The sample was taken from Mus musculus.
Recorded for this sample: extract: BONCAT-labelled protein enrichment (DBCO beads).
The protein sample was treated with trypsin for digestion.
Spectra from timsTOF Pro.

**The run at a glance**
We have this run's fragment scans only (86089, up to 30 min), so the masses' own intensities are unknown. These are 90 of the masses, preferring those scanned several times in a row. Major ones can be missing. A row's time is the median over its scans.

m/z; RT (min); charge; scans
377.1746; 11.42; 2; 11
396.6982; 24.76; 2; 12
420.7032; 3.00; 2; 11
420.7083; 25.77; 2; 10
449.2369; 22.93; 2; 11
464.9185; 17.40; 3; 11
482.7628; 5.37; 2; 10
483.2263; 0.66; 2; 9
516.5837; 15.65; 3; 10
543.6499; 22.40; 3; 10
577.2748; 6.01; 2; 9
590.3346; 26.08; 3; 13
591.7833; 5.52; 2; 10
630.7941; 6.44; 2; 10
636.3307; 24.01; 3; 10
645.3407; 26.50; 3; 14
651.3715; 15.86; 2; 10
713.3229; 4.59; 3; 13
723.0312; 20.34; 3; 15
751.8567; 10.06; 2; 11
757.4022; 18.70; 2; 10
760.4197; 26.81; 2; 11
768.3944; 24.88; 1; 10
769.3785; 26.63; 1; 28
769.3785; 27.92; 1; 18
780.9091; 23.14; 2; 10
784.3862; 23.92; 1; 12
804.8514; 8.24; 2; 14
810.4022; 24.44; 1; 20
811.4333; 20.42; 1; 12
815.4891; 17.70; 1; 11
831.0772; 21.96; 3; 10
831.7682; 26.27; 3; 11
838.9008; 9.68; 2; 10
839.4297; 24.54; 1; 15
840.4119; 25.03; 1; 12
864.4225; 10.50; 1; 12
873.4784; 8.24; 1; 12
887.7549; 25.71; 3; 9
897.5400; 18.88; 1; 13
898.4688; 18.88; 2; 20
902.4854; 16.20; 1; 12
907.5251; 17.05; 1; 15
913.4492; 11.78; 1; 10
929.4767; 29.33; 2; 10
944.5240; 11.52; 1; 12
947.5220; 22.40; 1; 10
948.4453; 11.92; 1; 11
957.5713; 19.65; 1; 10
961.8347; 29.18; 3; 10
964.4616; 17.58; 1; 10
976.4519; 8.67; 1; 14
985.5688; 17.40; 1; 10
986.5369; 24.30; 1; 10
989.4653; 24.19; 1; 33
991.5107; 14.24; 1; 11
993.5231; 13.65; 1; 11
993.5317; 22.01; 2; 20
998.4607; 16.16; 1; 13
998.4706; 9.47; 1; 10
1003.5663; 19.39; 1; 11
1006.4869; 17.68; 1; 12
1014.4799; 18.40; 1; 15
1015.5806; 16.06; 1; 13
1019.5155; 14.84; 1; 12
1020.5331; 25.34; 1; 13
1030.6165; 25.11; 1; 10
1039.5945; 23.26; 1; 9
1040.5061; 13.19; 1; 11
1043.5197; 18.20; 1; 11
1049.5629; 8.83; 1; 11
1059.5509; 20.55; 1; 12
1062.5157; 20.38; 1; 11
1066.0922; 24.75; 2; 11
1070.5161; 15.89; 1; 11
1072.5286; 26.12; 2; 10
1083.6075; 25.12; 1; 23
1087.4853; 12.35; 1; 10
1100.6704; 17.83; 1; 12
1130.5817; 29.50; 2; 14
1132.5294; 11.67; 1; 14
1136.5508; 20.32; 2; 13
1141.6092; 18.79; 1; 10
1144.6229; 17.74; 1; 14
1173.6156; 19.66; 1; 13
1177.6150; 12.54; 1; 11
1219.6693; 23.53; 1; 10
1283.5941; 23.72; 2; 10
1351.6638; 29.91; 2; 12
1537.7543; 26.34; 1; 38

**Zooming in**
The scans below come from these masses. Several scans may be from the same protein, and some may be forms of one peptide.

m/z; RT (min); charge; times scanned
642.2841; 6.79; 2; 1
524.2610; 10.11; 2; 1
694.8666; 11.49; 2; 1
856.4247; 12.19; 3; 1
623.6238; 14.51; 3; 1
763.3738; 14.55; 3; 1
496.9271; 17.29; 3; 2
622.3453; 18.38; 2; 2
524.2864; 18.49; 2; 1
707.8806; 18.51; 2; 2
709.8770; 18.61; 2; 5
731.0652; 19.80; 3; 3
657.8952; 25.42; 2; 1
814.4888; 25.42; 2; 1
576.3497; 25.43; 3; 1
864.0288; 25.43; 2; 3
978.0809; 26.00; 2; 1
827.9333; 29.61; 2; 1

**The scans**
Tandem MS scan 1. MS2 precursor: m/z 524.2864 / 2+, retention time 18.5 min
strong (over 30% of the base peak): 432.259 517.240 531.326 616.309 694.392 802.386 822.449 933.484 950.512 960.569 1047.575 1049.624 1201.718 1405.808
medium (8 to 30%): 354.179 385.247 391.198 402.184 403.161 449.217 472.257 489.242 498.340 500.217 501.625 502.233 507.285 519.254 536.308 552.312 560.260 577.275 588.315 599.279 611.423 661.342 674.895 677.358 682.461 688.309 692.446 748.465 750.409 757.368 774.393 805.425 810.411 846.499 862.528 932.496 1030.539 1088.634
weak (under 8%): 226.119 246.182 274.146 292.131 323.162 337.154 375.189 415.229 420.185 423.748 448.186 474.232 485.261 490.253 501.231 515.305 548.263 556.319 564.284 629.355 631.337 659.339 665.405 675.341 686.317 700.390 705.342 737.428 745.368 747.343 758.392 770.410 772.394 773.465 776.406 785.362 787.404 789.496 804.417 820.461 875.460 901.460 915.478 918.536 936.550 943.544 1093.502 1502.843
Candidate: PQQYVWVK 99%
From: Cell adhesion molecule 3 (Cadm3, Q99N28)
Fragment matches:
m/z 822.449: y6
m/z 616.309: b5
m/z 950.512: y7
m/z 517.240: b4
m/z 432.259: y3
m/z 802.386: b6
m/z 694.392: y5
m/z 531.326: y4
m/z 933.484: y7-NH3
m/z 805.425: y6-NH3
m/z 354.179: b3
m/z 391.198: int(QYV)
m/z 577.275: int(QYVW)
m/z 588.315: a5
m/z 599.279: b5-NH3
m/z 500.217: b4-NH3
m/z 519.254: int(QQYV)
m/z 774.393: a6
m/z 489.242: a4
m/z 449.217: int(YVW)
m/z 677.358: y5-NH3
m/z 785.362: b6-NH3
m/z 420.185: int(QQY)
m/z 226.119: b2
m/z 901.460: b7
m/z 246.182: y2
m/z 415.229: y3-NH3
m/z 337.154: b3-NH3

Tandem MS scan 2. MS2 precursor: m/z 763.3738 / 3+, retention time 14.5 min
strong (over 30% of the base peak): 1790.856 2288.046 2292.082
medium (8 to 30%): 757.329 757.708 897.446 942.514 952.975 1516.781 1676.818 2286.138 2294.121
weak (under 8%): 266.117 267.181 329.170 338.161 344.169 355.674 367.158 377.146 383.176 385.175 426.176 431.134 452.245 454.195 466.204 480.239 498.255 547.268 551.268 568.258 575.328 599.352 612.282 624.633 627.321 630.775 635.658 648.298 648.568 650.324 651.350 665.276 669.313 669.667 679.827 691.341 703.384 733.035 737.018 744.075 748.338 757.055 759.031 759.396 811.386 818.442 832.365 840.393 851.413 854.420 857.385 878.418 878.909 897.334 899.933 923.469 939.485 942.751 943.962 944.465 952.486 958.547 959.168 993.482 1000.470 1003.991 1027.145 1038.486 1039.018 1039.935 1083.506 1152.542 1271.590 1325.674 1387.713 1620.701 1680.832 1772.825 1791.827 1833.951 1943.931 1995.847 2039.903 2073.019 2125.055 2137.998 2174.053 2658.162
Candidate: [Glu->pyro-Glu]-ETATLNC[Carbamidomethyl]QSSGSKPAAQLTWR 35%
From: Cell adhesion molecule 3 (Cadm3, Q99N28), if the peptide is right
Fragment matches:
m/z 1790.856: y16
m/z 1676.818: y15
m/z 1516.781: y14
m/z 942.514: y8
m/z 367.158: b4-H2O
m/z 385.175: b4
m/z 703.384: y5
m/z 651.350: y12^2
m/z 480.239: b5-H2O
m/z 498.255: b5
m/z 344.169: y2-NH3
m/z 943.962: y17-NH3^2
m/z 575.328: y4

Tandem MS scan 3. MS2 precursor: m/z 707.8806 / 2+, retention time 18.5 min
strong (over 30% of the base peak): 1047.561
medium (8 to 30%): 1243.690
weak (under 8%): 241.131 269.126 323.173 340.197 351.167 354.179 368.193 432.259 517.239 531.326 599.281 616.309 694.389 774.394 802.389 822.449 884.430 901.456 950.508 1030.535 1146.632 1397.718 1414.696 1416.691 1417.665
Compared with scan 1, this peptide measures about 367.19 Da heavier. Recurring here: scan 1's y3, y4, y5, y6 and y7. Moved by the same mass: scan 1's b4 to 884.430 (b8 here).
Candidate: GNPVPQQYVWVK 99%
From: Cell adhesion molecule 3 (Cadm3, Q99N28)
Fragment matches:
m/z 1047.561: y8
m/z 1243.690: y10
m/z 616.309: int(PQQYV)
m/z 340.197: a4
m/z 802.389: int(PQQYVW)
m/z 269.126: b3
m/z 368.193: b4
m/z 822.449: y6
m/z 1146.632: y9
m/z 1030.535: y8-NH3
m/z 694.389: y5
m/z 517.239: int(PQQY)
m/z 950.508: y7
m/z 432.259: y3
m/z 351.167: b4-NH3
m/z 531.326: y4
m/z 354.179: int(PQQ)
m/z 241.131: a3
m/z 884.430: b8

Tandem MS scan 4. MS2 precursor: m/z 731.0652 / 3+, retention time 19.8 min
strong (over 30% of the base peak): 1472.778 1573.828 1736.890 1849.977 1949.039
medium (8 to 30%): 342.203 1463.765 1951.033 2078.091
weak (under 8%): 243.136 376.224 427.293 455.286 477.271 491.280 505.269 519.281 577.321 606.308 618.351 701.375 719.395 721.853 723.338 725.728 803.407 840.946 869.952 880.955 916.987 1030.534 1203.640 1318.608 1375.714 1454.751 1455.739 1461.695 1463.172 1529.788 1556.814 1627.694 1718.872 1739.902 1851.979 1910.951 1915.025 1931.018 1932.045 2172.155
Candidate: IEVLYTPTAMIRPEPAHPR 99%
From: Cell adhesion molecule 3 (Cadm3, Q99N28)
Fragment matches:
m/z 1736.890: y15
m/z 1849.977: y16
m/z 1472.778: y13
m/z 1949.039: y17
m/z 1573.828: y14
m/z 342.203: b3
m/z 2078.091: y18
m/z 243.136: b2
m/z 1718.872: y15-H2O
m/z 1931.018: y17-H2O
m/z 1375.714: y12
m/z 455.286: b4
m/z 1556.814: y14-NH3
m/z 505.269: int(EVLY)
m/z 803.407: y7
m/z 719.395: b6
m/z 1455.739: y13-NH3
m/z 1203.640: y10
m/z 916.987: y16-NH3^2
m/z 427.293: a4
m/z 577.321: y5
m/z 477.271: int(VLYT)
m/z 618.351: b5
m/z 1030.534: y18-H2O^2
m/z 376.224: int(VLY)

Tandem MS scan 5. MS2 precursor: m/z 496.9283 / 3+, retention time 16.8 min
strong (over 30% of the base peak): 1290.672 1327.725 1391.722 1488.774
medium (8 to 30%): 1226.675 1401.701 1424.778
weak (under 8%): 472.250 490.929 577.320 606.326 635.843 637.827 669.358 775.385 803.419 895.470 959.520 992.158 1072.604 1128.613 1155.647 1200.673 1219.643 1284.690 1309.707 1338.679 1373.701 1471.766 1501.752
Candidate: PTAM[Oxidation]IRPEPAHPR 99%
From: Cell adhesion molecule 3 (Cadm3, Q99N28)
Fragment matches:
m/z 1488.774: p
m/z 1391.722: y12
m/z 1327.725: y12-CH4SO
m/z 1290.672: y11
m/z 1226.675: y11-CH4SO
m/z 1072.604: y9
m/z 1219.643: y10
m/z 1373.701: y12-H2O
m/z 803.419: y7
m/z 577.320: y5
m/z 1155.647: y10-CH4SO
m/z 490.929: p-H2O^3
m/z 959.520: y8

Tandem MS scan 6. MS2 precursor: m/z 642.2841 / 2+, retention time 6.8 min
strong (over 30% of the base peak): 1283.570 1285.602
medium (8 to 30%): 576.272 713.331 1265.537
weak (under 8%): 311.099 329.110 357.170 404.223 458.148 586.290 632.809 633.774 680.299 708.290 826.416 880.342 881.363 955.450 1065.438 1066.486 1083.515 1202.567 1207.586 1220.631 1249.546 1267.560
Candidate: [Formyl]-GDQELHGDQTR 75%
From: Cell adhesion molecule 3 (Cadm3, Q99N28), if the peptide is right
Fragment matches:
m/z 713.331: y6
m/z 576.272: y5
m/z 826.416: y7
m/z 458.148: b4
m/z 955.450: y8
m/z 633.774: p-NH3^2
m/z 708.290: b6
m/z 357.170: y6^2
m/z 404.223: y3
m/z 329.110: b3
m/z 1083.515: y9
m/z 880.342: b8
m/z 680.299: a6
m/z 311.099: b3-H2O
m/z 1066.486: y9-NH3

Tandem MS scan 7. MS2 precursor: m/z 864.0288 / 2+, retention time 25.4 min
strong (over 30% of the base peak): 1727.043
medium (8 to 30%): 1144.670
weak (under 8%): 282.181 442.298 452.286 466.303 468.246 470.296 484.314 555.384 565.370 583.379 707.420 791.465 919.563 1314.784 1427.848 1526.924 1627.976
Candidate: VTVLGIPQKPIITGYK 99%
From: Cell adhesion molecule 3 (Cadm3, Q99N28)
Fragment matches:
m/z 1727.043: p
m/z 1144.670: y10
m/z 583.379: b6
m/z 791.465: y7
m/z 1427.848: y13
m/z 470.296: b5
m/z 565.370: b6-H2O
m/z 1314.784: y12
m/z 452.286: b5-H2O
m/z 1526.924: y14
m/z 555.384: a6
m/z 1627.976: y15
m/z 468.246: y4
m/z 442.298: a5
m/z 282.181: b3-H2O
m/z 919.563: y8

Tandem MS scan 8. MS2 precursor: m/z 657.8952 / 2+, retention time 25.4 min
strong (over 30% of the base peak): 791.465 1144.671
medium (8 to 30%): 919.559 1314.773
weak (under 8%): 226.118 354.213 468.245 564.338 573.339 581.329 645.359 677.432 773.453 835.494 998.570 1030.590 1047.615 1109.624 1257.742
Against scan 7, the neutral mass is about 412.27 Da lighter. Recurring here: that scan's y4, y7, y8 and y10.
Candidate: GIPQKPIITGYK 99%
From: Cell adhesion molecule 3 (Cadm3, Q99N28)
Fragment matches:
m/z 1144.671: y10
m/z 791.465: y7
m/z 1314.773: p
m/z 919.559: y8
m/z 1047.615: y9
m/z 354.213: int(PQK)
m/z 468.245: y4
m/z 1030.590: y9-NH3
m/z 581.329: y5
m/z 677.432: int(PQKPII)
m/z 226.118: int(PQ)
m/z 773.453: y7-H2O
m/z 645.359: int(PIITGY)

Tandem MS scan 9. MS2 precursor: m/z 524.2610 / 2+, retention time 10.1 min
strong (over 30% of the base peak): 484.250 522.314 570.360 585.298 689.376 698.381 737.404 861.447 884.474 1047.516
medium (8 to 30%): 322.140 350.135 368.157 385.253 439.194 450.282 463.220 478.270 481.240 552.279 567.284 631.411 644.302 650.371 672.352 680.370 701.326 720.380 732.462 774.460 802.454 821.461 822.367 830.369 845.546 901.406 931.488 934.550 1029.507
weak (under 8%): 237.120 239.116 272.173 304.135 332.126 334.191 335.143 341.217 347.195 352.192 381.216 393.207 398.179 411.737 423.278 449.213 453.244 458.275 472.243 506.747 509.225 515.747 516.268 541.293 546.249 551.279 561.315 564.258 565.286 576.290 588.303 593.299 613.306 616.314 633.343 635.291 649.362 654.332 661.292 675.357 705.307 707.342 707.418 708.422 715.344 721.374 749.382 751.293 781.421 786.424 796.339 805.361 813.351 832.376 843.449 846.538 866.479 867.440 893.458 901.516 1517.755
Candidate: GT[Formyl]YLTHEAK 35% or [Formyl]-GTYLTHEAK 35%
The fragments leave the site open.
From: Cell adhesion molecule 3 (Cadm3, Q99N28), if the peptide is right
Fragment matches for the first candidate:
m/z 1047.516: p
m/z 698.381: y6
m/z 585.298: y5
m/z 861.447: y7
m/z 484.250: y4
m/z 439.194: int(THEA)
m/z 901.406: b8
m/z 481.240: int(LTHE)
m/z 567.284: y5-H2O
m/z 350.135: b3
m/z 368.157: int(THE)
m/z 463.220: b4
m/z 680.370: y6-H2O
m/z 322.140: a3
m/z 830.369: b7
m/z 701.326: b6
m/z 332.126: b3-H2O
m/z 347.195: y3
m/z 515.747: p-NH3^2
m/z 546.249: b5-H2O

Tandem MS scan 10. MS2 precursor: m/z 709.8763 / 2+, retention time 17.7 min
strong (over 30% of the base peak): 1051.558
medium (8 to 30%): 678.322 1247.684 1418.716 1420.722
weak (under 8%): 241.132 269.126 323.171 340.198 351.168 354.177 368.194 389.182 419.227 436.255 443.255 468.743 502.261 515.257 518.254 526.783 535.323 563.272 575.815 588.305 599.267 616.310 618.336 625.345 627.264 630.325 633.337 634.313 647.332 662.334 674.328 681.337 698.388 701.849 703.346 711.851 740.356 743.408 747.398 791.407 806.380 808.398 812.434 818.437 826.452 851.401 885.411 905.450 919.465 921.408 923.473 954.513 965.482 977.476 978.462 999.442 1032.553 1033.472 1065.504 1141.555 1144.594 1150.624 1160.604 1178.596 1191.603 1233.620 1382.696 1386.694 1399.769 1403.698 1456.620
Against scan 3, this peptide measures about 3.99 Da heavier. The peaks in common include that scan's b3 and b4. Moved by the same mass: that scan's y3 to 436.255, y4 to 535.323, y5 to 698.388, y6 to 826.452, y7 to 954.513.
Candidate: GNPVPQQYVW[Trp->Kynurenin]VK 85%
From: Cell adhesion molecule 3 (Cadm3, Q99N28)
Fragment matches:
m/z 1051.558: y8
m/z 1247.684: y10
m/z 368.194: b4
m/z 340.198: a4
m/z 806.380: int(PQQYVW[Trp->Kynurenin])
m/z 269.126: b3
m/z 616.310: int(PQQYV)
m/z 826.452: y6
m/z 698.388: y5
m/z 436.255: y3
m/z 954.513: y7
m/z 575.815: y9^2
m/z 535.323: y4
m/z 1150.624: y9
m/z 354.177: int(PQQ)
m/z 351.168: b4-NH3
m/z 419.227: y3-NH3
m/z 703.346: b7-H2O
m/z 241.132: a3
m/z 965.482: b9-H2O

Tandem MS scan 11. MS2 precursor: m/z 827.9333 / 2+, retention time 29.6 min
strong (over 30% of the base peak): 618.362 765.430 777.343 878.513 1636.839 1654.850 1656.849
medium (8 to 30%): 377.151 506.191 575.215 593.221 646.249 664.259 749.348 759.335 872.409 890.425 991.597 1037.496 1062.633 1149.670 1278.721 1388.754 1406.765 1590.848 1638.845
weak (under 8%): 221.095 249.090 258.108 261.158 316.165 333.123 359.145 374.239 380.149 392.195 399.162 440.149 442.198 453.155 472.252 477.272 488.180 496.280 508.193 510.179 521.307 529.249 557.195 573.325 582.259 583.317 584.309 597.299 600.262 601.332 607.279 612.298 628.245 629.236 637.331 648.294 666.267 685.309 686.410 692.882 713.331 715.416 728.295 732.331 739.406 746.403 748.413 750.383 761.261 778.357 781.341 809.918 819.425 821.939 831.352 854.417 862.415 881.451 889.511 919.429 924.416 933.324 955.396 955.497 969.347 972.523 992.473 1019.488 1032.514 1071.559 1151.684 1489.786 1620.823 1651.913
Candidate: M[Oxidation]TQESALIFPFLNK 99%
From: Cell adhesion molecule 3 (Cadm3, Q99N28)
Fragment matches:
m/z 618.362: y5
m/z 765.430: y6
m/z 1654.850: p
m/z 878.513: y7
m/z 777.343: b7
m/z 506.191: b4
m/z 646.249: b6-H2O
m/z 890.425: b8
m/z 1149.670: y10
m/z 991.597: y8
m/z 1388.754: y12-H2O
m/z 664.259: b6
m/z 1037.496: b9
m/z 1406.765: y12
m/z 759.335: b7-H2O
m/z 593.221: b5
m/z 1062.633: y9
m/z 872.409: b8-H2O
m/z 377.151: b3
m/z 575.215: b5-H2O
m/z 749.348: a7
m/z 521.307: y4
m/z 601.332: y5-NH3
m/z 374.239: y3
m/z 392.195: int(FPF)
m/z 1019.488: b9-H2O
m/z 488.180: b4-H2O
m/z 258.108: int(QE)
m/z 472.252: int(PFLN)
m/z 261.158: y2
m/z 600.262: b6-CH4SO
m/z 221.095: a2
m/z 249.090: b2

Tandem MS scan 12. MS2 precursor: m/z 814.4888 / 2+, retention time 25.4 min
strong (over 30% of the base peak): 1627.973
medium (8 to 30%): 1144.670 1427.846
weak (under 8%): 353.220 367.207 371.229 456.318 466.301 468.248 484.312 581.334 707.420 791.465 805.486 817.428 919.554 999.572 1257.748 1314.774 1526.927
Against scan 7, this peptide measures about 99.08 Da lighter. Recurring here: scan 7's y4, y7, y8, y10, y12, y13 and y14.
Candidate: TVLGIPQKPIITGYK 99%
From: Cell adhesion molecule 3 (Cadm3, Q99N28)
Fragment matches:
m/z 1627.973: p
m/z 1144.670: y10
m/z 1427.846: y13
m/z 791.465: y7
m/z 371.229: b4
m/z 1314.774: y12
m/z 484.312: b5
m/z 456.318: a5
m/z 1257.748: y11
m/z 466.301: b5-H2O
m/z 468.248: y4
m/z 805.486: p-H2O^2
m/z 581.334: y5
m/z 353.220: b4-H2O
m/z 1526.927: y14
m/z 919.554: y8

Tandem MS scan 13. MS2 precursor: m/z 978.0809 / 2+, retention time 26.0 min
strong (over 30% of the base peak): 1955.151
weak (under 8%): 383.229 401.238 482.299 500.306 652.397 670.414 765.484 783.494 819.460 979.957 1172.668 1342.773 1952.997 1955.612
Candidate: SLVTVLGIPQKPIIT[Formyl]GYK 35%
From: Cell adhesion molecule 3 (Cadm3, Q99N28), if the peptide is right
Fragment matches:
m/z 1955.151: p
m/z 1172.668: y10
m/z 670.414: b7
m/z 819.460: y7
m/z 482.299: b5-H2O
m/z 652.397: b7-H2O
m/z 765.484: b8-H2O
m/z 783.494: b8
m/z 500.306: b5
m/z 383.229: b4-H2O
m/z 1342.773: y12
m/z 401.238: b4

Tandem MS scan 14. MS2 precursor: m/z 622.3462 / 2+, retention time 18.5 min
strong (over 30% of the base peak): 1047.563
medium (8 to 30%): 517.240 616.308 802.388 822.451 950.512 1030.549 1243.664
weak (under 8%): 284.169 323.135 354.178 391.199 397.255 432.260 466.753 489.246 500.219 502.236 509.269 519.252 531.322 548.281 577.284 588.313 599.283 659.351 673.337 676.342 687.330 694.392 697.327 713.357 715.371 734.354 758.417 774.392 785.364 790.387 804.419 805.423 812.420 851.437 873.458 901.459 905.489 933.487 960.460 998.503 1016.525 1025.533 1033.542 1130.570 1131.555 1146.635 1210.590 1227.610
Compared with scan 3, this peptide measures about 171.07 Da lighter. Recurring here: that scan's y3, y4, y5, y6, y7, y8 and y9. Shifted by that mass: that scan's b8 to 713.357 (b6 here).
Candidate: PVPQQYVWVK 99%
From: Cell adhesion molecule 3 (Cadm3, Q99N28)
Fragment matches:
m/z 1047.563: y8
m/z 616.308: int(PQQYV)
m/z 822.451: y6
m/z 802.388: int(PQQYVW)
m/z 950.512: y7
m/z 1030.549: y8-NH3
m/z 517.240: int(PQQY)
m/z 694.392: y5
m/z 1146.635: y9
m/z 432.260: y3
m/z 354.178: int(PQQ)
m/z 531.322: y4
m/z 805.423: y6-NH3
m/z 933.487: y7-NH3
m/z 812.420: b7
m/z 391.199: int(QYV)
m/z 998.503: b8
m/z 519.252: int(QQYV)
m/z 713.357: b6

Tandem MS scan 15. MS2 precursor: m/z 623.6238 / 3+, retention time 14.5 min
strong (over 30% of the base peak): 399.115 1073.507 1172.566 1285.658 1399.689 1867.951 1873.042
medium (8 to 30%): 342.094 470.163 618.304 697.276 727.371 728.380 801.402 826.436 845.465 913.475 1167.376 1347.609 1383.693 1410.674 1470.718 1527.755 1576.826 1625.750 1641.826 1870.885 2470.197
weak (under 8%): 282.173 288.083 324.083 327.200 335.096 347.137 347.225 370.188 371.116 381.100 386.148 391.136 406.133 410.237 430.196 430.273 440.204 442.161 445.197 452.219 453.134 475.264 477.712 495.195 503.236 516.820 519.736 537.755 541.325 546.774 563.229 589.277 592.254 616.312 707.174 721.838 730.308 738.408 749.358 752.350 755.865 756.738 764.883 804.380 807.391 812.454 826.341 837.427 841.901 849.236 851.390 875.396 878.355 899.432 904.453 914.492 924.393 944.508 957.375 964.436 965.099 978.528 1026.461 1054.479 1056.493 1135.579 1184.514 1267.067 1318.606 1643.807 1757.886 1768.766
Candidate: [Glu->pyro-Glu]-EDDGANIVC[Carbamidomethyl]SVNHESLK 70%
From: Cell adhesion molecule 3 (Cadm3, Q99N28), if the peptide is right
Fragment matches:
m/z 1172.566: y10
m/z 1073.507: y9
m/z 1285.658: y11
m/z 1399.689: y12
m/z 399.115: b4
m/z 913.475: y8
m/z 697.276: b7
m/z 1470.718: y13
m/z 342.094: b3
m/z 1527.755: y14
m/z 1625.750: y15-NH3
m/z 727.371: y6
m/z 826.436: y7
m/z 1056.493: y9-NH3
m/z 347.225: y3
m/z 755.865: y14-NH3^2
m/z 288.083: int(DDG)
m/z 327.200: int(NIV)
m/z 324.083: b3-H2O
m/z 371.116: a4
m/z 347.137: int(VC[Carbamidomethyl]S)
m/z 381.100: b4-H2O

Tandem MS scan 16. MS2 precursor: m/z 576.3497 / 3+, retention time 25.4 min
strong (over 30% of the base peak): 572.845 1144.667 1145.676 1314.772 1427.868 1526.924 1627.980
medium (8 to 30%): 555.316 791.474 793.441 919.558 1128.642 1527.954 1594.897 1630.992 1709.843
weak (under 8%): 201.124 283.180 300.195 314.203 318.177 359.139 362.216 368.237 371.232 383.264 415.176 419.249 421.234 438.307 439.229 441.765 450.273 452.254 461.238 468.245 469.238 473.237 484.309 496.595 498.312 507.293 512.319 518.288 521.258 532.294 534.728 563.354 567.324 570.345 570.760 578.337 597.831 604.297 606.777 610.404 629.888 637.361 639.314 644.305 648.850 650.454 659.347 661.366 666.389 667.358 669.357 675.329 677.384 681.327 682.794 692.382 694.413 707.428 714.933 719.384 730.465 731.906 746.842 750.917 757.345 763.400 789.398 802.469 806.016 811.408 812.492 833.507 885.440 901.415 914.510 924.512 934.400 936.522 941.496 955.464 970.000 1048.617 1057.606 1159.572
The same neutral mass as scan 7, at another charge and at about the same time. Shared peaks include scan 7's y4, y7, y8, y10, y12, y13, y14 and y15.
Candidate: VTVLGIPQKPIITGYK 98%
From: Cell adhesion molecule 3 (Cadm3, Q99N28)
Fragment matches:
m/z 1526.924: y14
m/z 572.845: y10^2
m/z 1427.868: y13
m/z 1314.772: y12
m/z 1627.980: y15
m/z 1145.676: y10 M+1
m/z 1144.667: y10
m/z 791.474: y7
m/z 919.558: y8
m/z 677.384: y6-NH3
m/z 371.232: int(TVLG)
m/z 570.345: p-H2O^3
m/z 201.124: b2
m/z 468.245: y4
m/z 383.264: int(VLGI)
m/z 300.195: b3
m/z 694.413: y6

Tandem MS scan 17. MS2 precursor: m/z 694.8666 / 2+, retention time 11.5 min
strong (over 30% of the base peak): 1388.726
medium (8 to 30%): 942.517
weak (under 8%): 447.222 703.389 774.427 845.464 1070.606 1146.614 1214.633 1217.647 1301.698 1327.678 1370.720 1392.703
Candidate: SSGSKPAAQLTWR 99%
From: Cell adhesion molecule 3 (Cadm3, Q99N28)
Fragment matches:
m/z 1388.726: p
m/z 942.517: y8
m/z 1070.606: y9
m/z 1301.698: y12
m/z 774.427: y6
m/z 845.464: y7
m/z 703.389: y5
m/z 447.222: b5

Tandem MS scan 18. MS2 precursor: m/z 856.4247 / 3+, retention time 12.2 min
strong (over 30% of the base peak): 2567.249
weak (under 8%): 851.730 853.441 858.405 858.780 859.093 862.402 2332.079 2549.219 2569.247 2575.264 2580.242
Candidate: EKETATLNC[Carbamidomethyl]QSSGSKPAAQLTW[Trp->Kynurenin]R 30%
From: Cell adhesion molecule 3 (Cadm3, Q99N28), if the peptide is right
Fragment matches:
m/z 2567.249: p

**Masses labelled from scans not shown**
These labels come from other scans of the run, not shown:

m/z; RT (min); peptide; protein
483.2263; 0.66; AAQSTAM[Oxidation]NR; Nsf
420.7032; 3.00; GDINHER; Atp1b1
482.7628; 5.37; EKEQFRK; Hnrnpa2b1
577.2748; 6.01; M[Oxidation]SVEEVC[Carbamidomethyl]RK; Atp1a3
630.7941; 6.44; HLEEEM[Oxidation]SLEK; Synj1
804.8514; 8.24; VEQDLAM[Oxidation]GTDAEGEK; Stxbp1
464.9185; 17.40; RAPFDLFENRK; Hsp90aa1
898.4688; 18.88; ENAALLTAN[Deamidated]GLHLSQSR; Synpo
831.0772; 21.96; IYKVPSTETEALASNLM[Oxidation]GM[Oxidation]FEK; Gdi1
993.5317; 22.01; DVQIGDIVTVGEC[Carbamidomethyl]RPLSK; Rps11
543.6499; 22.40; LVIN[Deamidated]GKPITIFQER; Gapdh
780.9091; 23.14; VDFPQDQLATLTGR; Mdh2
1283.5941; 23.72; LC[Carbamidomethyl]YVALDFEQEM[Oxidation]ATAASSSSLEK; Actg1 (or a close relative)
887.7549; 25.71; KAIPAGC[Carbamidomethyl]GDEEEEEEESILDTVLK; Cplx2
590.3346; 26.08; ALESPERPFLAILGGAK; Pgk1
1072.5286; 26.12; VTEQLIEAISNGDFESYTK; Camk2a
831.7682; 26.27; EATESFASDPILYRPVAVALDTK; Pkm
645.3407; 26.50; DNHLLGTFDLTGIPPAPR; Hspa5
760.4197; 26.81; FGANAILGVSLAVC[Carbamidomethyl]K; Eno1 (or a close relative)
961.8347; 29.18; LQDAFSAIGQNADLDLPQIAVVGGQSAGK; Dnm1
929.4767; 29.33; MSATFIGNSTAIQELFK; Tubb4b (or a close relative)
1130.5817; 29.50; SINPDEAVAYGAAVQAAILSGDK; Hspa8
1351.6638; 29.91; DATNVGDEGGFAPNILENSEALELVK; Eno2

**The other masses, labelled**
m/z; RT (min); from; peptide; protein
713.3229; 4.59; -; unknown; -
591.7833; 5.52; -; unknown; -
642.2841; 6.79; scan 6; [Formyl]-GDQELHGDQTR (uncertain); Cadm3, if the peptide is right
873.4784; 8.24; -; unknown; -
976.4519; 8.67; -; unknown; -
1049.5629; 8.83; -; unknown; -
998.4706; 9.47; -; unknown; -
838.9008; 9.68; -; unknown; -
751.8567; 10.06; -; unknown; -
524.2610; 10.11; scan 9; GT[Formyl]YLTHEAK (only a guess); Cadm3, if the peptide is right
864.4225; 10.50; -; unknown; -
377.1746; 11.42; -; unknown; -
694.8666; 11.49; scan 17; SSGSKPAAQLTWR; Cadm3
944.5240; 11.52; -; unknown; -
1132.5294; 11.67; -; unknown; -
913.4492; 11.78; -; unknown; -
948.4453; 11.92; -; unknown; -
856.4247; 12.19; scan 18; EKETATLNC[Carbamidomethyl]QSSGSKPAAQLTW[Trp->Kynurenin]R (only a guess); Cadm3, if the peptide is right
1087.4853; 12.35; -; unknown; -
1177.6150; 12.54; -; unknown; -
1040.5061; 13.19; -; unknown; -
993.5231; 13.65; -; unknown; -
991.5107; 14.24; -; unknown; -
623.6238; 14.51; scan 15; [Glu->pyro-Glu]-EDDGANIVC[Carbamidomethyl]SVNHESLK (uncertain); Cadm3, if the peptide is right
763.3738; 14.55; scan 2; [Glu->pyro-Glu]-ETATLNC[Carbamidomethyl]QSSGSKPAAQLTWR (only a guess); Cadm3, if the peptide is right
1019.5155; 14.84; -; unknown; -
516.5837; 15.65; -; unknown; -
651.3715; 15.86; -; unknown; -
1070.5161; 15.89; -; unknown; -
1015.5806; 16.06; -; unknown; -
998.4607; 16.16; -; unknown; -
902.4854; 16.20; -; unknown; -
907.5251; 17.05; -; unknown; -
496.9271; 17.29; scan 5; PTAM[Oxidation]IRPEPAHPR; Cadm3
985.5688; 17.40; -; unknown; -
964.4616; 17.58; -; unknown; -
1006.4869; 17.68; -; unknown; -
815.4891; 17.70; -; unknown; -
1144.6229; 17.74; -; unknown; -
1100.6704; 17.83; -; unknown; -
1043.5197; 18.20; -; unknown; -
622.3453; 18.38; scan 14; PVPQQYVWVK; Cadm3
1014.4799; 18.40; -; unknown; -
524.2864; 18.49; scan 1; PQQYVWVK; Cadm3
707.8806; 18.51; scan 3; GNPVPQQYVWVK; Cadm3
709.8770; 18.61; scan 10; GNPVPQQYVW[Trp->Kynurenin]VK; Cadm3
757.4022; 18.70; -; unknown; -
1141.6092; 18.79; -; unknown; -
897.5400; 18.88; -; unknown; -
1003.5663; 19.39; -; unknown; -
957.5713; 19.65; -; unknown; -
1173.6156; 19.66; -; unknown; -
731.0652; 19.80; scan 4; IEVLYTPTAMIRPEPAHPR; Cadm3
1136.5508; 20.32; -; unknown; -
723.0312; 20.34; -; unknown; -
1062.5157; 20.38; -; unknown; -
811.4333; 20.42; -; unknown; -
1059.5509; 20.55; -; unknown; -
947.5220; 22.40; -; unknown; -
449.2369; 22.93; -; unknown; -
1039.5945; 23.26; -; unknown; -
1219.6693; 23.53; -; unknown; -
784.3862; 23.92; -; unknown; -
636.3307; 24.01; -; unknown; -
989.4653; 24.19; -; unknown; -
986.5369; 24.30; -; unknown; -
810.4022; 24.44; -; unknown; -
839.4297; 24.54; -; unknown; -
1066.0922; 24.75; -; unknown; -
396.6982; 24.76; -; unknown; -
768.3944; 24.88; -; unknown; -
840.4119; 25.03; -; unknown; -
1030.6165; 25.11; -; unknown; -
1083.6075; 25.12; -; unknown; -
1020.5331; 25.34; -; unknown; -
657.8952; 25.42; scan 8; GIPQKPIITGYK; Cadm3
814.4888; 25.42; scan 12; TVLGIPQKPIITGYK; Cadm3
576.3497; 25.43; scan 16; VTVLGIPQKPIITGYK; Cadm3
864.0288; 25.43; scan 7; VTVLGIPQKPIITGYK; Cadm3
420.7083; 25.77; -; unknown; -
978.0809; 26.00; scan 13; SLVTVLGIPQKPIIT[Formyl]GYK (only a guess); Cadm3, if the peptide is right
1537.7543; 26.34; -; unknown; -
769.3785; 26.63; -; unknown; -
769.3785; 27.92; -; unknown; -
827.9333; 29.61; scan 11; M[Oxidation]TQESALIFPFLNK; Cadm3

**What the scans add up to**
- Scans 1, 3, 4, 5, 7, 8, 10, 11, 12, 14, 16 and 17: 10 peptides of Cell adhesion molecule 3 (Cadm3, Q99N28). These scans cover residues 122-137, 152-164, 225-243, 256-267 and 276-289 of its 396 residues. Scans 2, 6, 9, 13, 15 and 18 may belong here too.